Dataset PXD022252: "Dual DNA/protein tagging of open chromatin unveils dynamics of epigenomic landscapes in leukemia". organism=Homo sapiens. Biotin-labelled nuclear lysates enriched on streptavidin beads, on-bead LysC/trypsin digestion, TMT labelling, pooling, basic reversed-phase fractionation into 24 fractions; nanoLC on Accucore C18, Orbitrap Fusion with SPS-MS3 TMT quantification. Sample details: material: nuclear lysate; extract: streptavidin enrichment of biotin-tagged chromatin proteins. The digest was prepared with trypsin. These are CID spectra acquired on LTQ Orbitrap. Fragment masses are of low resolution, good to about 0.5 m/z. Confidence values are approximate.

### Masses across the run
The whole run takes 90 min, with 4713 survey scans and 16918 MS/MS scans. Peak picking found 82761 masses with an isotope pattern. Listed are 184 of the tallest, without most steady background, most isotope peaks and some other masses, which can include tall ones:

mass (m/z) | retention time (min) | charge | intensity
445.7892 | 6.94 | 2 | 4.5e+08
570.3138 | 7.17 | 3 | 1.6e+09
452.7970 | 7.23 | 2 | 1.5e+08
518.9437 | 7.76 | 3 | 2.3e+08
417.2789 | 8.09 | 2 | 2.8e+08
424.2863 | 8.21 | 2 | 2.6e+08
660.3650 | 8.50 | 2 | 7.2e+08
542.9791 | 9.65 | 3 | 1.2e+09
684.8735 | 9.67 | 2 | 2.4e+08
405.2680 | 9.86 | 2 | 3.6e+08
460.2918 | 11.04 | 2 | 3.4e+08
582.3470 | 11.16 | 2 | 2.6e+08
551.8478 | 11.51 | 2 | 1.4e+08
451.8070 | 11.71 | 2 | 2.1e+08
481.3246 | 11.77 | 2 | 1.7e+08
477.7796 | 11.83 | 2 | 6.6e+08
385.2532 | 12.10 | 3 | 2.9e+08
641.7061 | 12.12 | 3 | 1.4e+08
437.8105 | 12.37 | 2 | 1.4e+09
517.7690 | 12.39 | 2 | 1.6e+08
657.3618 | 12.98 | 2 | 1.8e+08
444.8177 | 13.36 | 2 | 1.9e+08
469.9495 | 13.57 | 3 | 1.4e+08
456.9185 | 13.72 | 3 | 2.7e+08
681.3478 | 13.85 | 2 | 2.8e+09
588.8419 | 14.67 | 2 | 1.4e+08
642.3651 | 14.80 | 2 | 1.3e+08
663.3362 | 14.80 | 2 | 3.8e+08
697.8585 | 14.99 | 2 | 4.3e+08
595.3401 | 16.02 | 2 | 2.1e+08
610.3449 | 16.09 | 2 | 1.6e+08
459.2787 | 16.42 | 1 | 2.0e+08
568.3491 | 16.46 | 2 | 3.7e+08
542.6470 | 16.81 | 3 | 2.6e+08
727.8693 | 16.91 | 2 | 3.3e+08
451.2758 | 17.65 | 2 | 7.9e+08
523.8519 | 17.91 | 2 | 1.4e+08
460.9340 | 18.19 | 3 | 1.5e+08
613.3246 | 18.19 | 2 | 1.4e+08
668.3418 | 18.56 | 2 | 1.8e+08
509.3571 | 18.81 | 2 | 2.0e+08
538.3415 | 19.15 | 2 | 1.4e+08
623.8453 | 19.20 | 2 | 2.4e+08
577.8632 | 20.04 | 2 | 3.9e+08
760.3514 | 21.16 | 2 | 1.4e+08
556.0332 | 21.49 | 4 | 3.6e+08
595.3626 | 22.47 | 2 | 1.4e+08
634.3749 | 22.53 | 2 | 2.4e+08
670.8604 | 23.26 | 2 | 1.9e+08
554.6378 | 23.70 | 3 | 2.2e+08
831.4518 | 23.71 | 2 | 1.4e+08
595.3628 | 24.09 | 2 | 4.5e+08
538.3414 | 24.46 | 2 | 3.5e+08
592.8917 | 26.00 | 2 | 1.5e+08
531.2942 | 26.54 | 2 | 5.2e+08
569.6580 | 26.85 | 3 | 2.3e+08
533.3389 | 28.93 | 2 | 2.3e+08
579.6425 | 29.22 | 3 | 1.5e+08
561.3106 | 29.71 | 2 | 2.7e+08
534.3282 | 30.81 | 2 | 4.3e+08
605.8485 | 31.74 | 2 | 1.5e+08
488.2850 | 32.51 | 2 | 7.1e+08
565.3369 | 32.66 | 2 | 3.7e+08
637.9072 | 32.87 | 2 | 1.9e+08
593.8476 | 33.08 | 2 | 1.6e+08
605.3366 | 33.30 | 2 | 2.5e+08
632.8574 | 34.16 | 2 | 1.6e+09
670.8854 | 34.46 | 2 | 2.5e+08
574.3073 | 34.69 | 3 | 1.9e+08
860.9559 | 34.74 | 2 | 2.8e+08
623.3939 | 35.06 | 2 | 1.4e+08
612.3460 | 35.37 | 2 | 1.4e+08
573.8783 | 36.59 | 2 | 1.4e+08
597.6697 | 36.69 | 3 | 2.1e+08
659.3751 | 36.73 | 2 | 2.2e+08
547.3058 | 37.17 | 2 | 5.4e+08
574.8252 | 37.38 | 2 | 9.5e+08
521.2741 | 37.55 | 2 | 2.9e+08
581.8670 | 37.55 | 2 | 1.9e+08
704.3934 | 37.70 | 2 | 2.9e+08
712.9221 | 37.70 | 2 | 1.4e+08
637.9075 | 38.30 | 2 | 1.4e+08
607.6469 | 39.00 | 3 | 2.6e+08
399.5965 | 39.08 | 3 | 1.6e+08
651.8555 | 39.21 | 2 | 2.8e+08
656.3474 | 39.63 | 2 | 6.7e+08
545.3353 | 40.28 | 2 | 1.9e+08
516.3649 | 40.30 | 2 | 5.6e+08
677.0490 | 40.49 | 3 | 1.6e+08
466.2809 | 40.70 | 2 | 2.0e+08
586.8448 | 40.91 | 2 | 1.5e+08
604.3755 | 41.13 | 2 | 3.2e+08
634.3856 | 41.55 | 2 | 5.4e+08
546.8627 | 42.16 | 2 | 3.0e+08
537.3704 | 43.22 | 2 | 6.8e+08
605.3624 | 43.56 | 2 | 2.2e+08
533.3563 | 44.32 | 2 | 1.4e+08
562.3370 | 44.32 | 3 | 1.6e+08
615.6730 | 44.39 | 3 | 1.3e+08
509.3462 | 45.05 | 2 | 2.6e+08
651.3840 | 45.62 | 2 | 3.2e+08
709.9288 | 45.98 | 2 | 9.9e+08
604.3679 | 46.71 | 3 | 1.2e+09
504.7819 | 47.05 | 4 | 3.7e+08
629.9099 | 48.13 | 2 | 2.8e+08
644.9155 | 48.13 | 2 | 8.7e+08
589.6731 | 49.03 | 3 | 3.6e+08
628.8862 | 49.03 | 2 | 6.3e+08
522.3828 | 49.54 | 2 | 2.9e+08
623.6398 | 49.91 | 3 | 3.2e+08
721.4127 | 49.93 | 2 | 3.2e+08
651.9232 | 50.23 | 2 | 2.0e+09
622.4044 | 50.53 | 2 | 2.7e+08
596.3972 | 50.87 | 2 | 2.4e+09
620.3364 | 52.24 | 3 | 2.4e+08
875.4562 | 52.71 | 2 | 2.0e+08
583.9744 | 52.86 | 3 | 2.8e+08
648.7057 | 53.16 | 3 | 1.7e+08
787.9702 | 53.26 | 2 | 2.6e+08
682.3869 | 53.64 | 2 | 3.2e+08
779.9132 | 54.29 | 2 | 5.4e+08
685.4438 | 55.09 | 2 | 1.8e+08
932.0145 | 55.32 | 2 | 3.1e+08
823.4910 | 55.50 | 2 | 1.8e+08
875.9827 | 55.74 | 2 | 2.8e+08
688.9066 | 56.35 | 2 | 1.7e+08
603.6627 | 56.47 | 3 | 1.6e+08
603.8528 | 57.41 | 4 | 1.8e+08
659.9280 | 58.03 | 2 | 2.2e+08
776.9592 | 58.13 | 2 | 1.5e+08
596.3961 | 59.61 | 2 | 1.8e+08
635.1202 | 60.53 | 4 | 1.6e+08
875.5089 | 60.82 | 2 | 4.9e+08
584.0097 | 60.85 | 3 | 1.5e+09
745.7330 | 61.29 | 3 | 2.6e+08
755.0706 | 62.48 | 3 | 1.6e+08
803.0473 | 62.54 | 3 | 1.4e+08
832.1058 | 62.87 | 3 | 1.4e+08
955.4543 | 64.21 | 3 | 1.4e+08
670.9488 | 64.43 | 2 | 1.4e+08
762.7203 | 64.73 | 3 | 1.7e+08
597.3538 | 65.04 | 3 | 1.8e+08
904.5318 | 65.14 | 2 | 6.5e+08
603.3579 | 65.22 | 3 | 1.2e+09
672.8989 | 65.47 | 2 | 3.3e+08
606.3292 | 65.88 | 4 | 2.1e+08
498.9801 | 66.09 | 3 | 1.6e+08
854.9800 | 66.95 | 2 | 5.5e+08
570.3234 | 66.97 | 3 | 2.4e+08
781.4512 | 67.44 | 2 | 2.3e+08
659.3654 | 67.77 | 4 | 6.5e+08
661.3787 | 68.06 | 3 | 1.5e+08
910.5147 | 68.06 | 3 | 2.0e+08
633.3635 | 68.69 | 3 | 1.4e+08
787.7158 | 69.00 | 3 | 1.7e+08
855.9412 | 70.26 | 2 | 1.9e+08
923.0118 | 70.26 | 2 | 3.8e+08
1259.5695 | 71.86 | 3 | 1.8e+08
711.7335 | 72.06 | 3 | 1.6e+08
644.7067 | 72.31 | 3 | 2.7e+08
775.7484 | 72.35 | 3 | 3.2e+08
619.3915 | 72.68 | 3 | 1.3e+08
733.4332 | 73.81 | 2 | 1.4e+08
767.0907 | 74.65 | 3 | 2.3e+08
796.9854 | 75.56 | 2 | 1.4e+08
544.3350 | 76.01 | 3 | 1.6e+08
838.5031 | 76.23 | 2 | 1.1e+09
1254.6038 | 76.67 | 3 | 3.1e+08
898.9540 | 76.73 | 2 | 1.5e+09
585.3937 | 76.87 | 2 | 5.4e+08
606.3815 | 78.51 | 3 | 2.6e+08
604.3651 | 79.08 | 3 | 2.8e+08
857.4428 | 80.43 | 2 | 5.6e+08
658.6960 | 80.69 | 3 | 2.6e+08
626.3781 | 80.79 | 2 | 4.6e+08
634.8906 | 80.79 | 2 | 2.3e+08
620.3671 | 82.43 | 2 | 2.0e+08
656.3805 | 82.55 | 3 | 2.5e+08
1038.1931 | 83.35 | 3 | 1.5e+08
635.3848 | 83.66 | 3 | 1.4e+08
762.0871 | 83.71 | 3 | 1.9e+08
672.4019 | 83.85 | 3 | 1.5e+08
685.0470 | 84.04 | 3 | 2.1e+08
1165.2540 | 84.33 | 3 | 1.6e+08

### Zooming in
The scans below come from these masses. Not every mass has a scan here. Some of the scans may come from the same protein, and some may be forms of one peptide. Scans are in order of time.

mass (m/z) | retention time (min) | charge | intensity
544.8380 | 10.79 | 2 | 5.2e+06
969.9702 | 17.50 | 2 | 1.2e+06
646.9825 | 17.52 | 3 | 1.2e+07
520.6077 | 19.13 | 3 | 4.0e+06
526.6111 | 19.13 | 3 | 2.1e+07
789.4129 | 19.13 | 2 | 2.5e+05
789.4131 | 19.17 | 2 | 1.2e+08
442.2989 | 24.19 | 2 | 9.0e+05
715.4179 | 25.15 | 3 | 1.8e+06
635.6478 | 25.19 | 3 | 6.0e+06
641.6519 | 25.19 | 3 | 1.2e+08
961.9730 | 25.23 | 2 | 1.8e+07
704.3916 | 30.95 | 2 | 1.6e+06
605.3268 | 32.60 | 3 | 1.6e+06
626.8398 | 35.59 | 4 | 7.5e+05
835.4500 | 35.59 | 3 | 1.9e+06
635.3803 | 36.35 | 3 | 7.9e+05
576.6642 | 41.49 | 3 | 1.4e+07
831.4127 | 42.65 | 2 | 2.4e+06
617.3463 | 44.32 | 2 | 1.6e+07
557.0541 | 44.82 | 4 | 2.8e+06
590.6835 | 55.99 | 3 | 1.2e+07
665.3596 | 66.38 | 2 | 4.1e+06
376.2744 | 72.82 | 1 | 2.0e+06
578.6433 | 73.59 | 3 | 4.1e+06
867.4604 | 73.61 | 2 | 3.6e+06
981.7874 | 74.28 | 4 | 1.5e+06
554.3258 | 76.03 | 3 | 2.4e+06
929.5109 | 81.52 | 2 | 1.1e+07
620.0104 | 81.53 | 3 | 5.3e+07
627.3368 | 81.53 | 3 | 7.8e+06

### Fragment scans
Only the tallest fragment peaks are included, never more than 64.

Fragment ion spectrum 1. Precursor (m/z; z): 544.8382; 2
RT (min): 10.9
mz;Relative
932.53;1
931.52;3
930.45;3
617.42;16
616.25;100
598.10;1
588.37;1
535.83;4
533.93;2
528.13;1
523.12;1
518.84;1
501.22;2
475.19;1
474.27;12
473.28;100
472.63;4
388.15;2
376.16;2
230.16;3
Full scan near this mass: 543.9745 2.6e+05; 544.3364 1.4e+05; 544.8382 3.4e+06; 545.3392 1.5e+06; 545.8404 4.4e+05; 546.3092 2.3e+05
Plausible peptides: no reliable match

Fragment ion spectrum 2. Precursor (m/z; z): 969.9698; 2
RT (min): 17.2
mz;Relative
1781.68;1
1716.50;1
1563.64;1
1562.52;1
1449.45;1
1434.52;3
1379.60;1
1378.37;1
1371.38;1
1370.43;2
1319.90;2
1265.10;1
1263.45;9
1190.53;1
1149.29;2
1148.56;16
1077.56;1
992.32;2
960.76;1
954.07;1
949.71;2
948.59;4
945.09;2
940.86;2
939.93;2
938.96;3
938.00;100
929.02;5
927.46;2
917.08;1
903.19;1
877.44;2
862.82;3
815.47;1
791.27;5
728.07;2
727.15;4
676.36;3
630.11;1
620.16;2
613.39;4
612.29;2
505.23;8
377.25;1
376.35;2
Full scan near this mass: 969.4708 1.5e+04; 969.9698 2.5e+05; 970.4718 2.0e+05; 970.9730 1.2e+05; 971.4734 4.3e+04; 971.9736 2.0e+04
Plausible peptides:
- [+229.1629]-M[+15.9949]LADDAEAGAEDEK[+229.1629] (prob. 0.99)
Peak labels:
1148.56,y9
1263.45,y10
505.23,y2
791.27,b5
948.59,y7
1434.52,b12
676.36,b4
620.16,y3
877.44,y6
376.35,y1
949.71,y7 isotope
1190.53,b10

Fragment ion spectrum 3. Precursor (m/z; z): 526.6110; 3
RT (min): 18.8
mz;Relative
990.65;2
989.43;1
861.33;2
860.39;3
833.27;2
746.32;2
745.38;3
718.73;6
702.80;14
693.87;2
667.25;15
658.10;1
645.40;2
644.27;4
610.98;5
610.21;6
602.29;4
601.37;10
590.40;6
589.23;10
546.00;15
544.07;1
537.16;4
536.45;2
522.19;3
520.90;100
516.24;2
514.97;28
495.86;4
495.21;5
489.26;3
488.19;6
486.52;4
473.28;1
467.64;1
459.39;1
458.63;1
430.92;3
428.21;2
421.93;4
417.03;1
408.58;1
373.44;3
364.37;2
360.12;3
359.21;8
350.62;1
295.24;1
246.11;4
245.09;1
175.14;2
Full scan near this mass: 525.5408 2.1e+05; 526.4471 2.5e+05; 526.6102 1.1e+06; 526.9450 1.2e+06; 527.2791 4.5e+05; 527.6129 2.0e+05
Plausible peptides:
- [+229.1629]-VVTDTDETELAR (prob. 0.99)
Peak labels:
520.90,p-H2O+++
546.00,b8++
667.25,b10++
702.80,b11++
589.23,y5
601.37,b9-H2O++
359.21,y3
488.19,y4
610.21,b9++
495.21,b7++
246.11,y2
644.27,b4
745.38,b5
860.39,b6
430.92,b6++
645.40,b4 isotope
746.32,b5 isotope
861.33,b6 isotope
989.43,b7

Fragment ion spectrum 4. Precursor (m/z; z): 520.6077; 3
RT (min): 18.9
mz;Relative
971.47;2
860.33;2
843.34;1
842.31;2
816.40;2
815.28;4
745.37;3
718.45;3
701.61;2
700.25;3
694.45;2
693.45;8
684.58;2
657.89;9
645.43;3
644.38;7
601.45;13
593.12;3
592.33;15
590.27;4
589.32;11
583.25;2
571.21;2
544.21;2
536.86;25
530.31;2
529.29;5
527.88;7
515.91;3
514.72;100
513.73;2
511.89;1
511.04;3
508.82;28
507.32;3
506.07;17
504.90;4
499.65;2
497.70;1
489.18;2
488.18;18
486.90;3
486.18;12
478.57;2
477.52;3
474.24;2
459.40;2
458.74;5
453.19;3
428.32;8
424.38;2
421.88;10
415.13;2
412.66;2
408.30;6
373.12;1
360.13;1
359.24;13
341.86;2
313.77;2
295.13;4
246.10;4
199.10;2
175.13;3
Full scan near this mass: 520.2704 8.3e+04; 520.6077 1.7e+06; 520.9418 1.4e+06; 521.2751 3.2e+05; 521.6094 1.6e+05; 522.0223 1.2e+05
Against scan 3, the neutral mass is about 18.01 Da lighter. Recurring here: scan 3's b4, b5, y2, y3, y4 and y5. Moved by the same mass, divided by the ion's charge: scan 3's b6++ to 421.88, b7 to 971.47, b7++ to 486.18, b8++ to 536.86, b9++ to 601.45.
Plausible peptides:
- [+229.1629]-VVTDTD[-18.0106]ETELAR (prob. 0.75)
- [+229.1629]-VVTDTDE[-18.0106]TELAR (prob. 0.10)
Peak labels (top candidate):
514.72,p-H2O+++
536.86,b8++
488.18,y4
592.33,b9-H2O++
359.24,y3
601.45,b9++
486.18,b7++
589.32,y5
421.88,b6++
657.89,b10++
428.32,b2
693.45,b11++
527.88,b8-H2O++
644.38,b4
408.30,y7++
529.29,b3
458.74,y8++
815.28,y7
246.10,y2
295.13,y5++
590.27,y5 isotope
718.45,y6
645.43,b4 isotope
175.13,y1
745.37,b5
489.18,y4 isotope
971.47,b7
412.66,b6-H2O++
816.40,y7 isotope
530.31,b3 isotope
360.13,y3 isotope

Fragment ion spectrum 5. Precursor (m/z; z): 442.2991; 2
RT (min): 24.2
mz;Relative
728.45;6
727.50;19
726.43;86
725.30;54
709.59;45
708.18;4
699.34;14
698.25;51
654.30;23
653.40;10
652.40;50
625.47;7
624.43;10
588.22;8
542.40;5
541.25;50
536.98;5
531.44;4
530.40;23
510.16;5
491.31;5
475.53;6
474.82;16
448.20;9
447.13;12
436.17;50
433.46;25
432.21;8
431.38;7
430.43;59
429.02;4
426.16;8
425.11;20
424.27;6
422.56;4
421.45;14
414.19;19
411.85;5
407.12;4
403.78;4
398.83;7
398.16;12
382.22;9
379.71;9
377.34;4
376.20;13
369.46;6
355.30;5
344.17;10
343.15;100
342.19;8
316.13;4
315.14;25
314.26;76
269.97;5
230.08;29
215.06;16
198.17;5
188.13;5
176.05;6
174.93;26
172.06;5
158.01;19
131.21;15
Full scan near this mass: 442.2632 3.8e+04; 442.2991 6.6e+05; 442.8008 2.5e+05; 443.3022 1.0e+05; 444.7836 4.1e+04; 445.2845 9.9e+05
Plausible peptides: unknown

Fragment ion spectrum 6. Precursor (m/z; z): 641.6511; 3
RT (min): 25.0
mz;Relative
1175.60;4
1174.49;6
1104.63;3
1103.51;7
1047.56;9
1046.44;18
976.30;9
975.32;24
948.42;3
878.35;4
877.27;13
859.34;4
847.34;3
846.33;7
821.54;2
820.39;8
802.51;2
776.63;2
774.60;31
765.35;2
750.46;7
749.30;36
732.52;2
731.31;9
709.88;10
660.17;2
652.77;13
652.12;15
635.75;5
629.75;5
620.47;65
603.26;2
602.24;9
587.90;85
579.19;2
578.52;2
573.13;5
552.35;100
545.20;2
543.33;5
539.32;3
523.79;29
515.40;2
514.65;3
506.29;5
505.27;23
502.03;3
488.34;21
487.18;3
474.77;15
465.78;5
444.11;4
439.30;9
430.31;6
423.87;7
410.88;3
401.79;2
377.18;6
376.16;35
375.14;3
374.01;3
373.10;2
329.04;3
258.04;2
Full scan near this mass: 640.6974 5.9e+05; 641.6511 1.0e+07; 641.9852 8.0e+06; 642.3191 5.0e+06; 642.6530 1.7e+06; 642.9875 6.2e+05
Against scan 2, this peptide measures about 15.99 Da lighter. Shared peaks include that scan's y1, y2, y3, y6 and y7. Shifted by that mass: scan 2's b4 to 660.17, b10 to 1174.49.
Plausible peptides:
- [+229.1629]-MLADDAEAGAEDEK[+229.1629] (prob. 0.99)
Peak labels:
552.35,b9++
587.90,b10++
620.47,y3
749.30,y4
376.16,y1
774.60,b13++
523.79,b8++
975.32,b7
505.27,y2
488.34,b7++ or y2-NH3
1046.44,b8
474.77,y7++
652.12,b11++
877.27,y6
709.88,b12++
976.30,b7 isotope
731.31,y4-H2O
602.24,y3-H2O
439.30,y6++
1047.56,b8 isotope
820.39,y5
1103.51,b9
750.46,y4 isotope
846.33,b6
377.18,y1 isotope
1174.49,b10
506.29,y2 isotope
878.35,y6 isotope
1175.60,b10 isotope
859.34,y6-H2O
487.18,y2-H2O
375.14,y4++
847.34,b6 isotope
1104.63,b9 isotope
539.32,y8++
948.42,y7
660.17,b4
821.54,y5 isotope
545.20,b3
603.26,y3-H2O isotope

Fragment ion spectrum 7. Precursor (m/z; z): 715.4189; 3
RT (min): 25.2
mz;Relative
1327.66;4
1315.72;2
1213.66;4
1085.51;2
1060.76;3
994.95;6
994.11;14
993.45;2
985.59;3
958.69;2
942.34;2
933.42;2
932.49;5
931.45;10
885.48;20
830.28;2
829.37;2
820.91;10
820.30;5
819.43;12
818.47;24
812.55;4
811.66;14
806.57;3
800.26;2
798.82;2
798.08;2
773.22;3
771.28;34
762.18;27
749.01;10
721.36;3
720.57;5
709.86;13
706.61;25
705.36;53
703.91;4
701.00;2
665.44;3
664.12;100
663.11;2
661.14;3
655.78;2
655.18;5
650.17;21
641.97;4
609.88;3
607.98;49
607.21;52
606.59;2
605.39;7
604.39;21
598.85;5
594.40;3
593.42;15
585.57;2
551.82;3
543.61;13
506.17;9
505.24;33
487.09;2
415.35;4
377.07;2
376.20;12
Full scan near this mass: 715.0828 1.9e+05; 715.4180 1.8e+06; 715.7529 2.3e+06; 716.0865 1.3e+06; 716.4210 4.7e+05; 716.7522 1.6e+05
Plausible peptides:
- [+229.1629]-RSQVEQQQLITVEK[+229.1629] (prob. 0.99)
Peak labels:
664.12,b9++
705.36,y4
607.21,b8++
771.28,b11++
505.24,y2
762.18,b11-H2O++ or b11-NH3++
818.47,y5
604.39,y3
885.48,b13++
811.66,b12-H2O++
543.61,b7++
819.43,y5 isotope
376.20,y1
931.45,y6
820.91,b12++
506.17,y2 isotope
605.39,y3 isotope
932.49,y6 isotope
720.57,b10++
415.35,b5++
1213.66,b8
829.37,b5
1085.51,b7
1315.72,y9
377.07,y1 isotope

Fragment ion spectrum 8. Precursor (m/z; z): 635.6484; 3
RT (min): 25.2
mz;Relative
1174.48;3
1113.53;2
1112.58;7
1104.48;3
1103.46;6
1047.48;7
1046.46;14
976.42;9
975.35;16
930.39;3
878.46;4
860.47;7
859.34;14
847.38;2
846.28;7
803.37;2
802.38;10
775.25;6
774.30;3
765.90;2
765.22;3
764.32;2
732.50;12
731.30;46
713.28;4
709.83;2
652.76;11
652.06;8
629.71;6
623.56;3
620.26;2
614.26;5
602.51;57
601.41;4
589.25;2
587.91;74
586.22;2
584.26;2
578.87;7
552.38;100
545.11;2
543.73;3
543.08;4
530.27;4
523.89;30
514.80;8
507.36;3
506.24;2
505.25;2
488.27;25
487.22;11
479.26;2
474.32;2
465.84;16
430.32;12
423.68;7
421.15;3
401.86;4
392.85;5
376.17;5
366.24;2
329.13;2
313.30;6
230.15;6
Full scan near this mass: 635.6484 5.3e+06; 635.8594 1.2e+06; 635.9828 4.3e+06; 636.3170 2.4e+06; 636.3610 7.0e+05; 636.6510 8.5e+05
Plausible peptides: no peptide assigned

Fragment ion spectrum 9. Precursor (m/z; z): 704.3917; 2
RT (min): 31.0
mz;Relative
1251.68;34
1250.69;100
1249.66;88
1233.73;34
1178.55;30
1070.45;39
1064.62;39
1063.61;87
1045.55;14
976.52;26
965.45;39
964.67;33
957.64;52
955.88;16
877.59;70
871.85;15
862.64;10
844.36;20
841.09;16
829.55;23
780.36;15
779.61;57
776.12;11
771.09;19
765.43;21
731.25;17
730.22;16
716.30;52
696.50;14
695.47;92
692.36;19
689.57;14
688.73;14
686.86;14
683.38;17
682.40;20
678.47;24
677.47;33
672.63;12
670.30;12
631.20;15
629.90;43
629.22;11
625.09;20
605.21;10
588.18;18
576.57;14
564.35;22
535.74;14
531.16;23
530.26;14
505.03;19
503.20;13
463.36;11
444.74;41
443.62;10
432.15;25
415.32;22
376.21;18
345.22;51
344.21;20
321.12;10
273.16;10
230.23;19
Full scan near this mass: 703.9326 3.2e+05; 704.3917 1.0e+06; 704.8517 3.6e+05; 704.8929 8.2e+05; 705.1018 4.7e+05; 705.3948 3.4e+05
Plausible peptides:
- [+229.1629]-DSVGQLQLYR (prob. 0.99)
Peak labels:
695.47,p-H2O++
1063.61,y9
877.59,y7
957.64,b7
716.30,b5
345.22,b1
1064.62,y9 isotope
1070.45,b8
1233.73,b9
976.52,y8
432.15,b2
531.16,b3
829.55,b6
692.36,y5
588.18,b4
1045.55,y9-H2O
503.20,a3
321.12,y2-NH3

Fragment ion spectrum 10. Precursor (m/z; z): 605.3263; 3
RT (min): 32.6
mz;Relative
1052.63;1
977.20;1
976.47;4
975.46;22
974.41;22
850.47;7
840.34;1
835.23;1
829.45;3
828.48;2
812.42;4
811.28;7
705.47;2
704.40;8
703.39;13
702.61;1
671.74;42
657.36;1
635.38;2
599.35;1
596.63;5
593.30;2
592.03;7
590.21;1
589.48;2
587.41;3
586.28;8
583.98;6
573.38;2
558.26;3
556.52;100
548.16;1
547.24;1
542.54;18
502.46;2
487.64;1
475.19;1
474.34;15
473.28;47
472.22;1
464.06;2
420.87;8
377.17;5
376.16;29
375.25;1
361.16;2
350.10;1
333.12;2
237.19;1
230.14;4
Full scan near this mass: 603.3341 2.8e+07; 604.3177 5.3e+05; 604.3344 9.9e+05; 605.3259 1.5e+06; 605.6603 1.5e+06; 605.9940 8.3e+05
Plausible peptides:
- [+229.1629]-YAPSYYHVMPK[+229.1629] (prob. 0.99)
Peak labels:
556.52,b7++
473.28,y2
671.74,b9++
376.16,y1
974.41,b6
474.34,y2 isotope
703.39,y4
586.28,y3-H2O
704.40,y4 isotope
420.87,y5++
811.28,b5
583.98,y7++
377.17,y1 isotope
812.42,b5 isotope
587.41,y3-H2O isotope

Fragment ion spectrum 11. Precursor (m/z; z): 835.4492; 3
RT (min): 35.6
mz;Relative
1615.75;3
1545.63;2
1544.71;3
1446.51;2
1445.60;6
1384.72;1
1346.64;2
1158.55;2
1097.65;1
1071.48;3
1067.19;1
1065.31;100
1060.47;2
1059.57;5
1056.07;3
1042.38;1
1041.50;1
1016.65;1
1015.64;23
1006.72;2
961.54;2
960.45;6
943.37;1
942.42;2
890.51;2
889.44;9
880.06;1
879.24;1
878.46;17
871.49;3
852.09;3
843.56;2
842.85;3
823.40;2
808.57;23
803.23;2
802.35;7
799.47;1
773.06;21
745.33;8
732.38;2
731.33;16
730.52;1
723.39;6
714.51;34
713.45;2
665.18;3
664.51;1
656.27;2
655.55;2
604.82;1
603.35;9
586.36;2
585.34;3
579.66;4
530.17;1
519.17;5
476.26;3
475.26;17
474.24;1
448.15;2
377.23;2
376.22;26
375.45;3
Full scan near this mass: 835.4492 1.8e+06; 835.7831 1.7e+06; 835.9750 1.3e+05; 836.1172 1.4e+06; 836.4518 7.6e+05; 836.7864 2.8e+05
Plausible peptides:
- [+229.1629]-SMAPEPTQSSTVVASAQQVK[+229.1629] (prob. 0.99)
Peak labels:
1065.31,b19++
714.51,b12-H2O++
376.22,y1
808.57,b14++
1015.64,b18++
773.06,b13++
475.26,y2
878.46,b16-H2O++
731.33,y4
889.44,y6
603.35,y3
745.33,b5
802.35,y5
960.45,y7
723.39,b12++
1445.60,b12
1059.57,y8
519.17,b3
852.09,b15++
1544.71,b13
1056.07,b19-H2O++
1071.48,b8
476.26,y2 isotope
585.34,y3-H2O
842.85,b15-H2O++
1615.75,b14
732.38,y4 isotope
377.23,y1 isotope
448.15,b2
1545.63,b13 isotope
890.51,y6 isotope
1446.51,b12 isotope
1060.47,y8 isotope
803.23,y5 isotope
961.54,y7 isotope

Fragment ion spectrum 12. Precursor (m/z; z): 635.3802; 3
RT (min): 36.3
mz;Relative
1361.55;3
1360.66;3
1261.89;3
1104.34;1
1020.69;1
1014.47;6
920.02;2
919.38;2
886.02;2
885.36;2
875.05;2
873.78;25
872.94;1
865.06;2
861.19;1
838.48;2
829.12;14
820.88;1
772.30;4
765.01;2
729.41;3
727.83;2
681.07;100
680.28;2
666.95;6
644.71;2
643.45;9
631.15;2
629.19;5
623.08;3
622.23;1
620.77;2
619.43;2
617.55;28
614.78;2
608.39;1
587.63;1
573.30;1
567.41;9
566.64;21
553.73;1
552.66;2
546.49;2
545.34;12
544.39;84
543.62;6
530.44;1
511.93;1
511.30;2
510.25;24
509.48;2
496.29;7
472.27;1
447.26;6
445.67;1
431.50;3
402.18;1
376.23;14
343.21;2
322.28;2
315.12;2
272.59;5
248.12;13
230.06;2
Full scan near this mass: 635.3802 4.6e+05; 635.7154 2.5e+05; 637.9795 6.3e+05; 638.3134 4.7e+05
Plausible peptides:
- TK[+229.1629]LGSSSEIEVPAK[+229.1629] (prob. 0.90)
Peak labels:
681.07,b11++
544.39,y3 or a3
510.25,b8++
566.64,b9++
376.23,y1
643.45,y4
1014.47,y7
447.26,y2
666.95,y11++
272.59,y3++
772.30,y5
729.41,b12++
1361.55,b11 isotope
1360.66,b11
885.36,y6
765.01,b13++

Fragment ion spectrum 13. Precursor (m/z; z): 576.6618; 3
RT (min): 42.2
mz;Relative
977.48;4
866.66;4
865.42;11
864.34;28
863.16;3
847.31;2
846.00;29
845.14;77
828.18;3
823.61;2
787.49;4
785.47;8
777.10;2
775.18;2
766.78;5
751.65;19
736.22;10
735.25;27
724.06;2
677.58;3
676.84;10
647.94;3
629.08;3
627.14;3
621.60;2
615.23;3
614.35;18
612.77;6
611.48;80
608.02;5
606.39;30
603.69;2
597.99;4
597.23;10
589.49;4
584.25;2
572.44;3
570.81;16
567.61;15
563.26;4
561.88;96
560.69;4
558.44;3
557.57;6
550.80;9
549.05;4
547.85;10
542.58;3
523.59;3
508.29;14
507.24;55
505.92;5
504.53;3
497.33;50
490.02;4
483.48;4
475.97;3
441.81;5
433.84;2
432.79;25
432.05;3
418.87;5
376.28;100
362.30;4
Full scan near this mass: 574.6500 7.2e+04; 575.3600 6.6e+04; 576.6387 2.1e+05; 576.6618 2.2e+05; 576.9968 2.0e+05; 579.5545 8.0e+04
Plausible peptides:
- [+229.1629]-LAAEHLEEVMK[+229.1629] (prob. 0.99)
Peak labels:
376.28,y1 or b5++
561.88,b8++
611.48,b9++
507.24,y2
497.33,b7++
606.39,y3
864.34,y5 or b6
735.25,y4
432.79,y5++ or b6++
614.35,b4
570.81,p-H2O+++
508.29,y2 isotope
736.22,y4 isotope
676.84,b10++
977.48,y6
615.23,b4 isotope

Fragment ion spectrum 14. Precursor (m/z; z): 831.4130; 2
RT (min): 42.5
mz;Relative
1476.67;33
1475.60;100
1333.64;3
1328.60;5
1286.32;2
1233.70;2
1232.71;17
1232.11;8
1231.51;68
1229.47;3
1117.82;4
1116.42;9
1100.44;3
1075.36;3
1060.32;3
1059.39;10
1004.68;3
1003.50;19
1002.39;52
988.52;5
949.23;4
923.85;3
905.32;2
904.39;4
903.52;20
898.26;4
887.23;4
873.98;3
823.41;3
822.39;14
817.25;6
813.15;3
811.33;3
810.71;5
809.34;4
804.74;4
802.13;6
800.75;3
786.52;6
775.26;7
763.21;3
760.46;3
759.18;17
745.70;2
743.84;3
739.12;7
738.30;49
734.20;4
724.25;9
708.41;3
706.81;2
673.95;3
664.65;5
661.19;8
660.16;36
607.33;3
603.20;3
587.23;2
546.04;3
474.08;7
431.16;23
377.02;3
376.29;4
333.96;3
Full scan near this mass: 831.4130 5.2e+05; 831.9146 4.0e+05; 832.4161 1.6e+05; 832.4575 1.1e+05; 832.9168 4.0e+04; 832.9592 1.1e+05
Plausible peptides:
- [+229.1629]-VEESTQVGGDPFPA (prob. 0.99)
Peak labels:
1475.60,b12
1231.51,b10
1002.39,b7
660.16,y7
1476.67,b12 isotope
431.16,y4
903.52,b6
1003.50,b7 isotope
759.18,y8
822.39,p-H2O++
1059.39,b8
1116.42,b9
661.19,y7 isotope
775.26,b5
1328.60,b11
904.39,b6 isotope
887.23,y9
1075.36,y11
603.20,y6
546.04,y5
333.96,y3
1060.32,b8 isotope
587.23,b3

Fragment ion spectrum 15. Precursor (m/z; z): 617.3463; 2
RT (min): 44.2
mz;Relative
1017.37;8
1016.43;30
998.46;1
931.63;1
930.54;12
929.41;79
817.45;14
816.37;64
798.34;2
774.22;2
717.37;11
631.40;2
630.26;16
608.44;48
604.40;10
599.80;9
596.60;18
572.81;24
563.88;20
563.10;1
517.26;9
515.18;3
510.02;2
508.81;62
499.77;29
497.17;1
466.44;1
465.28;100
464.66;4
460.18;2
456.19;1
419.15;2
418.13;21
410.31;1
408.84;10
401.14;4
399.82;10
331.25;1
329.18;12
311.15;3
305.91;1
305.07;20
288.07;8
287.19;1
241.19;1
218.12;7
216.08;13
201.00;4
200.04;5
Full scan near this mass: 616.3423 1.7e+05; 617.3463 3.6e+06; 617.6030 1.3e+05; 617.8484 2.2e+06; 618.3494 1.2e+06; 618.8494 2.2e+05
Plausible peptides:
- [+229.1629]-TEGLSVLSQA (prob. 0.99)
Peak labels:
929.41,b7
816.37,b6
608.44,p-H2O++
1016.43,b8
418.13,y4
305.07,y3
630.26,b4
817.45,b6 isotope
930.54,b7 isotope
717.37,y7 or b5
604.40,y6
517.26,b3 or y5
1017.37,b8 isotope
288.07,y3-NH3
218.12,y2
200.04,y2-H2O
401.14,y4-NH3
460.18,b2
419.15,y4 isotope
798.34,b6-H2O
631.40,b4 isotope
998.46,b8-H2O

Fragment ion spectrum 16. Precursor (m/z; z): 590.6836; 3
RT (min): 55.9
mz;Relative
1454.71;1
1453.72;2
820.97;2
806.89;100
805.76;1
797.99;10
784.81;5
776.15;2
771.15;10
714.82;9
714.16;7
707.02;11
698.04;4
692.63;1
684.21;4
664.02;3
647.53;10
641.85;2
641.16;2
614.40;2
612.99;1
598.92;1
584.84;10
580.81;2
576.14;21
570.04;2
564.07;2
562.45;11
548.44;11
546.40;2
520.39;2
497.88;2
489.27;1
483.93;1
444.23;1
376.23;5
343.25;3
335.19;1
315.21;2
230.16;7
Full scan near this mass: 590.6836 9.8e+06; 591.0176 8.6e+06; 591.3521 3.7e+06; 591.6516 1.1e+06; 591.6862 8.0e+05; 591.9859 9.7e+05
Plausible peptides:
- [+229.1629]-LTVTSLQETGLK[+229.1629] plus a sodium ion in place of a proton (+21.982 Da), site not determined (prob. 0.90)
Peak labels:
562.45,b8++
584.84,p-H2O+++
647.53,y4
714.82,y11++
376.23,y1
698.04,b11++
664.02,y10++
343.25,b1
546.40,y3
614.40,y9++

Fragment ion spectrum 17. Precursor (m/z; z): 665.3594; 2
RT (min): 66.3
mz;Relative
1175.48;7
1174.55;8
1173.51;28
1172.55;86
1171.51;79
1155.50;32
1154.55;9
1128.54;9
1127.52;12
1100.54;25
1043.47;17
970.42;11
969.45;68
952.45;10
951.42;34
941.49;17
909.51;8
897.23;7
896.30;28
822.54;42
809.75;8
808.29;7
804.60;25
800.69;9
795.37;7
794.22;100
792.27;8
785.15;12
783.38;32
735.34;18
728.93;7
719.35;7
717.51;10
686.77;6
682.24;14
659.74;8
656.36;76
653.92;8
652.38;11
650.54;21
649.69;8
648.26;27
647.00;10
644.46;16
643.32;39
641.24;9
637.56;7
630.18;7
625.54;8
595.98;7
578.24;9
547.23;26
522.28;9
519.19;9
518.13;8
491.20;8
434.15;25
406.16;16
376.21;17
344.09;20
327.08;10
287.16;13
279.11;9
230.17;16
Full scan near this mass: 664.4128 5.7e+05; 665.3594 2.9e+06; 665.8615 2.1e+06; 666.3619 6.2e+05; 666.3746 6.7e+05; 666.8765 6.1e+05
Plausible peptides:
- [+229.1629]-GFLTSSFWR (prob. 0.99)
Peak labels:
656.36,p-H2O++
969.45,b7
822.54,b6
951.42,b7-H2O
783.38,y6
1155.50,b8
896.30,y7
648.26,b4
547.23,b3
434.15,b2
344.09,y2-NH3
735.34,b5
1043.47,y8
941.49,a7
406.16,a2
682.24,y5
287.16,b1
1127.52,a8
970.42,b7 isotope
952.45,b7-H2O isotope
522.28,y8++
519.19,a3
491.20,y3-NH3
630.18,b4-H2O
897.23,y7 isotope

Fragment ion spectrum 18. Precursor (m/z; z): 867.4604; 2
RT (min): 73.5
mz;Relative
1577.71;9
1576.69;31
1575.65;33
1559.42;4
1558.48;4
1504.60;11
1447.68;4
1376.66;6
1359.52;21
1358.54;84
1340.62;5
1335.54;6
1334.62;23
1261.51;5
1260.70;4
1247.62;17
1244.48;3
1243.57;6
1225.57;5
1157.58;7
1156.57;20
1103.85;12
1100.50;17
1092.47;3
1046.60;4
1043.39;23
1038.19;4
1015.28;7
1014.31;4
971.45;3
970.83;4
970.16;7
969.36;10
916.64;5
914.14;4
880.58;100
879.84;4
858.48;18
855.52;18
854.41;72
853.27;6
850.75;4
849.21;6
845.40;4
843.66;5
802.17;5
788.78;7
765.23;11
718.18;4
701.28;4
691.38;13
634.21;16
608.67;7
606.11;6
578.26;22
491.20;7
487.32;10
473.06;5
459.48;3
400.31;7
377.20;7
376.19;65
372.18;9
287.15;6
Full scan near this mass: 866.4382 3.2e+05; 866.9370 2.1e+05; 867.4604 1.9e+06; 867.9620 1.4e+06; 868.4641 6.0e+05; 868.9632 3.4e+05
Plausible peptides:
- [+229.1629]-GISFMDYLSDK[+229.1629] (prob. 0.99)
Peak labels:
1358.54,b10
854.41,y5
376.19,y1
1043.39,b7
1334.62,y9
578.26,y3
1359.52,b10 isotope
1156.57,b8
858.48,p-H2O++
855.52,y5 isotope
1100.50,y7
1247.62,y8
634.21,b4
691.38,y4
765.23,b5
487.32,b3
969.36,y6
372.18,a2
491.20,y2
1157.58,b8 isotope
377.20,y1 isotope
400.31,b2
1243.57,b9
1335.54,y9 isotope
287.15,b1
1225.57,b9-H2O
1340.62,b10-H2O
1447.68,y10
1244.48,b9 isotope

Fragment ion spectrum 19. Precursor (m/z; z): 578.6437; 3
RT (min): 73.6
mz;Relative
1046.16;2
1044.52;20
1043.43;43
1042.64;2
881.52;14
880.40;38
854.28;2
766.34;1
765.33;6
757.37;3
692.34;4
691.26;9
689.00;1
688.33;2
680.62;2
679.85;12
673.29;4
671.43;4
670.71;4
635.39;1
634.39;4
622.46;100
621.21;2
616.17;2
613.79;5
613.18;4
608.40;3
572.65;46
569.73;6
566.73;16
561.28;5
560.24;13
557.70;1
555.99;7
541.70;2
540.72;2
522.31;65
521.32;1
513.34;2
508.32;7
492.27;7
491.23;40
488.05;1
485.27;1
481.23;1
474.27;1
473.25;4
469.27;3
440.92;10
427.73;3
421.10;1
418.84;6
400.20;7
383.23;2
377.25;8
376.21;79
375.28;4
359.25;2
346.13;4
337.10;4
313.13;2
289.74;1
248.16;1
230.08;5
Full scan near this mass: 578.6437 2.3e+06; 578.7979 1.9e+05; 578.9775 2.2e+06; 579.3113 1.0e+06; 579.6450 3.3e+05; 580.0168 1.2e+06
Same neutral mass as scan 18, at another charge and at about the same time. The peaks in common include that scan's b2, b4, b5, b7, y1, y2 and y4.
Plausible peptides:
- [+229.1629]-GISFMDYLSDK[+229.1629] (prob. 0.99)
Peak labels:
622.46,b9++
376.21,y1
522.31,b7++
572.65,p-H2O+++
1043.43,b7
491.23,y2
880.40,b6
1044.52,b7 isotope
881.52,b6 isotope
560.24,y3-H2O
679.85,b10++
440.92,b6++
691.26,y4
377.25,y1 isotope
400.20,b2
492.27,y2 isotope
765.33,b5
569.73,b8-H2O++
346.13,y4++
673.29,y4-H2O
670.71,b10-H2O++
634.39,b4
473.25,y2-H2O
692.34,y4 isotope
427.73,y5++
469.27,b3-H2O
766.34,b5 isotope
474.27,y2-H2O isotope
635.39,b4 isotope

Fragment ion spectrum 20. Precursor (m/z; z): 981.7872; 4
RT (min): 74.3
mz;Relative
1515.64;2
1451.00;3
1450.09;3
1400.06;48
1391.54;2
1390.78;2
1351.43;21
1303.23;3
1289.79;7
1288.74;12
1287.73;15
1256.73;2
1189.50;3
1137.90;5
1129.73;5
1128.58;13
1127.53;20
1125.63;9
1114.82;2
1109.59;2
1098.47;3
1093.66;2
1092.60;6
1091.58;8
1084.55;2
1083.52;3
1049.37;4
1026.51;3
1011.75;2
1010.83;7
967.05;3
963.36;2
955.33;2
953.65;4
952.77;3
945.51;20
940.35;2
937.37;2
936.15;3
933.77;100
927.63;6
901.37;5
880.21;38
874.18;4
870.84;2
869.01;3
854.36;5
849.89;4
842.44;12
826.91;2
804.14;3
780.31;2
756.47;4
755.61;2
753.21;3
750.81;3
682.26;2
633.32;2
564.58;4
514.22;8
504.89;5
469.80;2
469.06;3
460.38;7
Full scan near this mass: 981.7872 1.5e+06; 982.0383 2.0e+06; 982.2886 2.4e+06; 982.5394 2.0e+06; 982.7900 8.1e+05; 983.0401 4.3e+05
Plausible peptides: unidentified

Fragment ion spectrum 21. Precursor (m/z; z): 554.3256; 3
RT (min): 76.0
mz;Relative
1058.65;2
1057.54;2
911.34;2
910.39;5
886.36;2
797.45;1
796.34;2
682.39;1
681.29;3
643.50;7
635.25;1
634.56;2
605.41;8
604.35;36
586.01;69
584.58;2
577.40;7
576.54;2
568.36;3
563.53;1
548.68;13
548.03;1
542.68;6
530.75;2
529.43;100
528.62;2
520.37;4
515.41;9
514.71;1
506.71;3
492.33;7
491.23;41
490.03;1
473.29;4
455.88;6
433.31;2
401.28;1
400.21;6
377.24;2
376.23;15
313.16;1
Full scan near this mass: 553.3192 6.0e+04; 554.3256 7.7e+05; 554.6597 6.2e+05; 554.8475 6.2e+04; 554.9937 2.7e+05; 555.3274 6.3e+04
Plausible peptides:
- [+229.1629]-GIPALDNFLDK[+229.1629] (prob. 0.99)
Peak labels:
529.43,b8++
586.01,b9++
491.23,y2
604.35,y3
376.23,y1
548.68,p-H2O+++
605.41,y3 isotope
492.33,y2 isotope
643.50,b10++
400.21,b2
455.88,b7++
910.39,b7
520.37,b8-H2O++
473.29,y2-H2O
681.29,b5
568.36,b4
1057.54,b8
911.34,b7 isotope
433.31,y5++
796.34,b6
1058.65,b8 isotope
377.24,y1 isotope
401.28,b2 isotope
797.45,b6 isotope
682.39,b5 isotope

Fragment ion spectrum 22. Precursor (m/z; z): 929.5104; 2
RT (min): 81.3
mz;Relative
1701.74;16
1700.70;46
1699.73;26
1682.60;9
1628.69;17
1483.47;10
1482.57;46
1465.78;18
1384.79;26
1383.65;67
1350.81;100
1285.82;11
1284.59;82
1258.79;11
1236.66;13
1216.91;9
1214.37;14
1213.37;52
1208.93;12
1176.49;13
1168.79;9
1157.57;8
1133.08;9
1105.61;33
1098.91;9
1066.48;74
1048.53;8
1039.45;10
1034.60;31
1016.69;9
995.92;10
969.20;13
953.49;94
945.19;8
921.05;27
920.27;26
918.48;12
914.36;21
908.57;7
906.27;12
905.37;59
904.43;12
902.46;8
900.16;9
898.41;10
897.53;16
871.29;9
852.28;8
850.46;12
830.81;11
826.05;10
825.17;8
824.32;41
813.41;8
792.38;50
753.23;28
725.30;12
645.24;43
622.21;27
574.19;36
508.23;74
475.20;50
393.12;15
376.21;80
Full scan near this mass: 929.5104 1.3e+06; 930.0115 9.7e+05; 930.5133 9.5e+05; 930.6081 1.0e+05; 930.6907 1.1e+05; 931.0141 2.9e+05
Plausible peptides:
- [+229.1629]-YDNMAELFAVVK[+229.1629] (prob. 0.99)
Peak labels:
1350.81,y10
953.49,b6
1284.59,b9
376.21,y1
1066.48,b7
508.23,b2
1383.65,b10
905.37,y6
1213.37,b8
792.38,y5
475.20,y2
1482.57,b11
645.24,y4
824.32,b5
574.19,y3
1105.61,y8
1034.60,y7
753.23,b4
622.21,b3
920.27,p-H2O++
1384.79,b10 isotope
1465.78,y11
393.12,b1
1214.37,b8 isotope
1236.66,y9
725.30,a4
906.27,y6 isotope
1483.47,b11 isotope
825.17,b5 isotope
1048.53,b7-H2O

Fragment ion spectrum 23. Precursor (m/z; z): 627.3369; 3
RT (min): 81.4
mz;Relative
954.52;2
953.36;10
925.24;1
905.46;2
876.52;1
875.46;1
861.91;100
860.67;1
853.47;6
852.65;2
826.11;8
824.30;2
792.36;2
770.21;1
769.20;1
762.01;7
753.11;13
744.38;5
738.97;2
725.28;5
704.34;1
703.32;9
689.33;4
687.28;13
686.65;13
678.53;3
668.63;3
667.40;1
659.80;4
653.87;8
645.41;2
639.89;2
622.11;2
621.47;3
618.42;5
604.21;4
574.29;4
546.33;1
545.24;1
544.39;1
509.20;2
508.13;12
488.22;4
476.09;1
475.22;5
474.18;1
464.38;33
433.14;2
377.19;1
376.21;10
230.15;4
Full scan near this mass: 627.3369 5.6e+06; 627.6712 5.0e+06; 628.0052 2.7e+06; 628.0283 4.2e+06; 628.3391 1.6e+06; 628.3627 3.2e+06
Relative to scan 22, this peptide measures about 21.98 Da heavier. Recurring here: that scan's b2, b3, y1, y2, y3 and y6.
Plausible peptides:
- [+229.1629]-YDNMAELFAVVK[+229.1629] and a sodium ion in place of a proton (+21.982 Da), position not fixed by the fragments (prob. 0.90)
Peak labels:
686.65,y10++
753.11,b11++ or b4
508.13,b2
376.21,y1
703.32,b10++
653.87,b9++
725.28,a4
475.22,y2
618.42,b8++
604.21,b3-H2O
488.22,b6++
574.29,y3
622.11,b3
509.20,b2 isotope
905.46,y6
377.19,y1 isotope
476.09,y2 isotope

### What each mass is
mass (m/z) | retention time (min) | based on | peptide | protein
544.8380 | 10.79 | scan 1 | unlabelled | -
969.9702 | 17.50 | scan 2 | [+229.1629]-M[+15.9949]LADDAEAGAEDEK[+229.1629] | ZC3H4
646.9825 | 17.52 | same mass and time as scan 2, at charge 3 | [+229.1629]-M[+15.9949]LADDAEAGAEDEK[+229.1629] | ZC3H4
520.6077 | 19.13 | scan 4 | [+229.1629]-VVTDTD[-18.0106]ETELAR (site uncertain) | EIF2S1
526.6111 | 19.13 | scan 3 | [+229.1629]-VVTDTDETELAR | EIF2S1
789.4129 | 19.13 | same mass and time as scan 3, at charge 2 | [+229.1629]-VVTDTDETELAR | EIF2S1
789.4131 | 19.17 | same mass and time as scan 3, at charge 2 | [+229.1629]-VVTDTDETELAR | EIF2S1
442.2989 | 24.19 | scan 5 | unlabelled | -
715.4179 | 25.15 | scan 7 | [+229.1629]-RSQVEQQQLITVEK[+229.1629] | ATAD2
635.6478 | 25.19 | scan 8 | unlabelled | -
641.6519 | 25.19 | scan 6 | [+229.1629]-MLADDAEAGAEDEK[+229.1629] | ZC3H4
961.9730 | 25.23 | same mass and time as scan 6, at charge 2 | [+229.1629]-MLADDAEAGAEDEK[+229.1629] | ZC3H4
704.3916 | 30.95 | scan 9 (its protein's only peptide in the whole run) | [+229.1629]-DSVGQLQLYR | ATF6B (rests on one peptide)
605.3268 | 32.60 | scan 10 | [+229.1629]-YAPSYYHVMPK[+229.1629] | ATAD2
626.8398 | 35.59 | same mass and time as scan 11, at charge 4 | [+229.1629]-SMAPEPTQSSTVVASAQQVK[+229.1629] | BLTP3B
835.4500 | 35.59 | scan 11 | [+229.1629]-SMAPEPTQSSTVVASAQQVK[+229.1629] | BLTP3B
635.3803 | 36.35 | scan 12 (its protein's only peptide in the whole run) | TK[+229.1629]LGSSSEIEVPAK[+229.1629] | APOOL (rests on one peptide)
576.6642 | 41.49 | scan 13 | [+229.1629]-LAAEHLEEVMK[+229.1629] | KDM5C (or a close relative)
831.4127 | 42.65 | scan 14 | [+229.1629]-VEESTQVGGDPFPA | FLNC
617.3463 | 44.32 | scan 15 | [+229.1629]-TEGLSVLSQA | EIF2S1
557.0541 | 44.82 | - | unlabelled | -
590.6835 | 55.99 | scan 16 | [+229.1629]-LTVTSLQETGLK[+229.1629] plus a sodium ion in place of a proton (+21.982 Da), site not determined | FLNC
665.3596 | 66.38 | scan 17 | [+229.1629]-GFLTSSFWR | GLE1
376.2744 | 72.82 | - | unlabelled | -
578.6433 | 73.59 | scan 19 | [+229.1629]-GISFMDYLSDK[+229.1629] | BLTP3B
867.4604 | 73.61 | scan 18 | [+229.1629]-GISFMDYLSDK[+229.1629] | BLTP3B
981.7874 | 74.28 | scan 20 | unlabelled | -
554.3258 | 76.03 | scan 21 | [+229.1629]-GIPALDNFLDK[+229.1629] | EEF2
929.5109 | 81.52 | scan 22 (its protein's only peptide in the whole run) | [+229.1629]-YDNMAELFAVVK[+229.1629] | VPS28 (rests on one peptide)
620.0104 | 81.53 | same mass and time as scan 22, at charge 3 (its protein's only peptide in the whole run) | [+229.1629]-YDNMAELFAVVK[+229.1629] | VPS28 (rests on one peptide)
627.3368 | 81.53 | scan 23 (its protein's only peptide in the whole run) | [+229.1629]-YDNMAELFAVVK[+229.1629] with a sodium ion in place of a proton (+21.982 Da); the site is not settled | VPS28 (rests on one peptide)

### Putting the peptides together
- Scans 3, 4 and 15: 2 peptides of Eukaryotic translation initiation factor 2 subunit 1 (EIF2S1, P05198). These scans cover residues 245-254 and 277-288 of its 315 residues.
- Scans 7 and 10: 2 peptides of ATPase family AAA domain-containing protein 2 (ATAD2, Q6PL18). These scans cover residues 1118-1128 and 1301-1314 of its 1390 residues.
- Scans 11, 18 and 19: 2 peptides of Bridge-like lipid transfer protein family member 3B (BLTP3B, A0JNW5). These scans cover residues 273-292 and 960-970 of its 1464 residues.
- Scans 14 and 16: 2 peptides of Filamin-C (FLNC, Q14315). These scans cover residues 2207-2220 and 2411-2422 of its 2725 residues.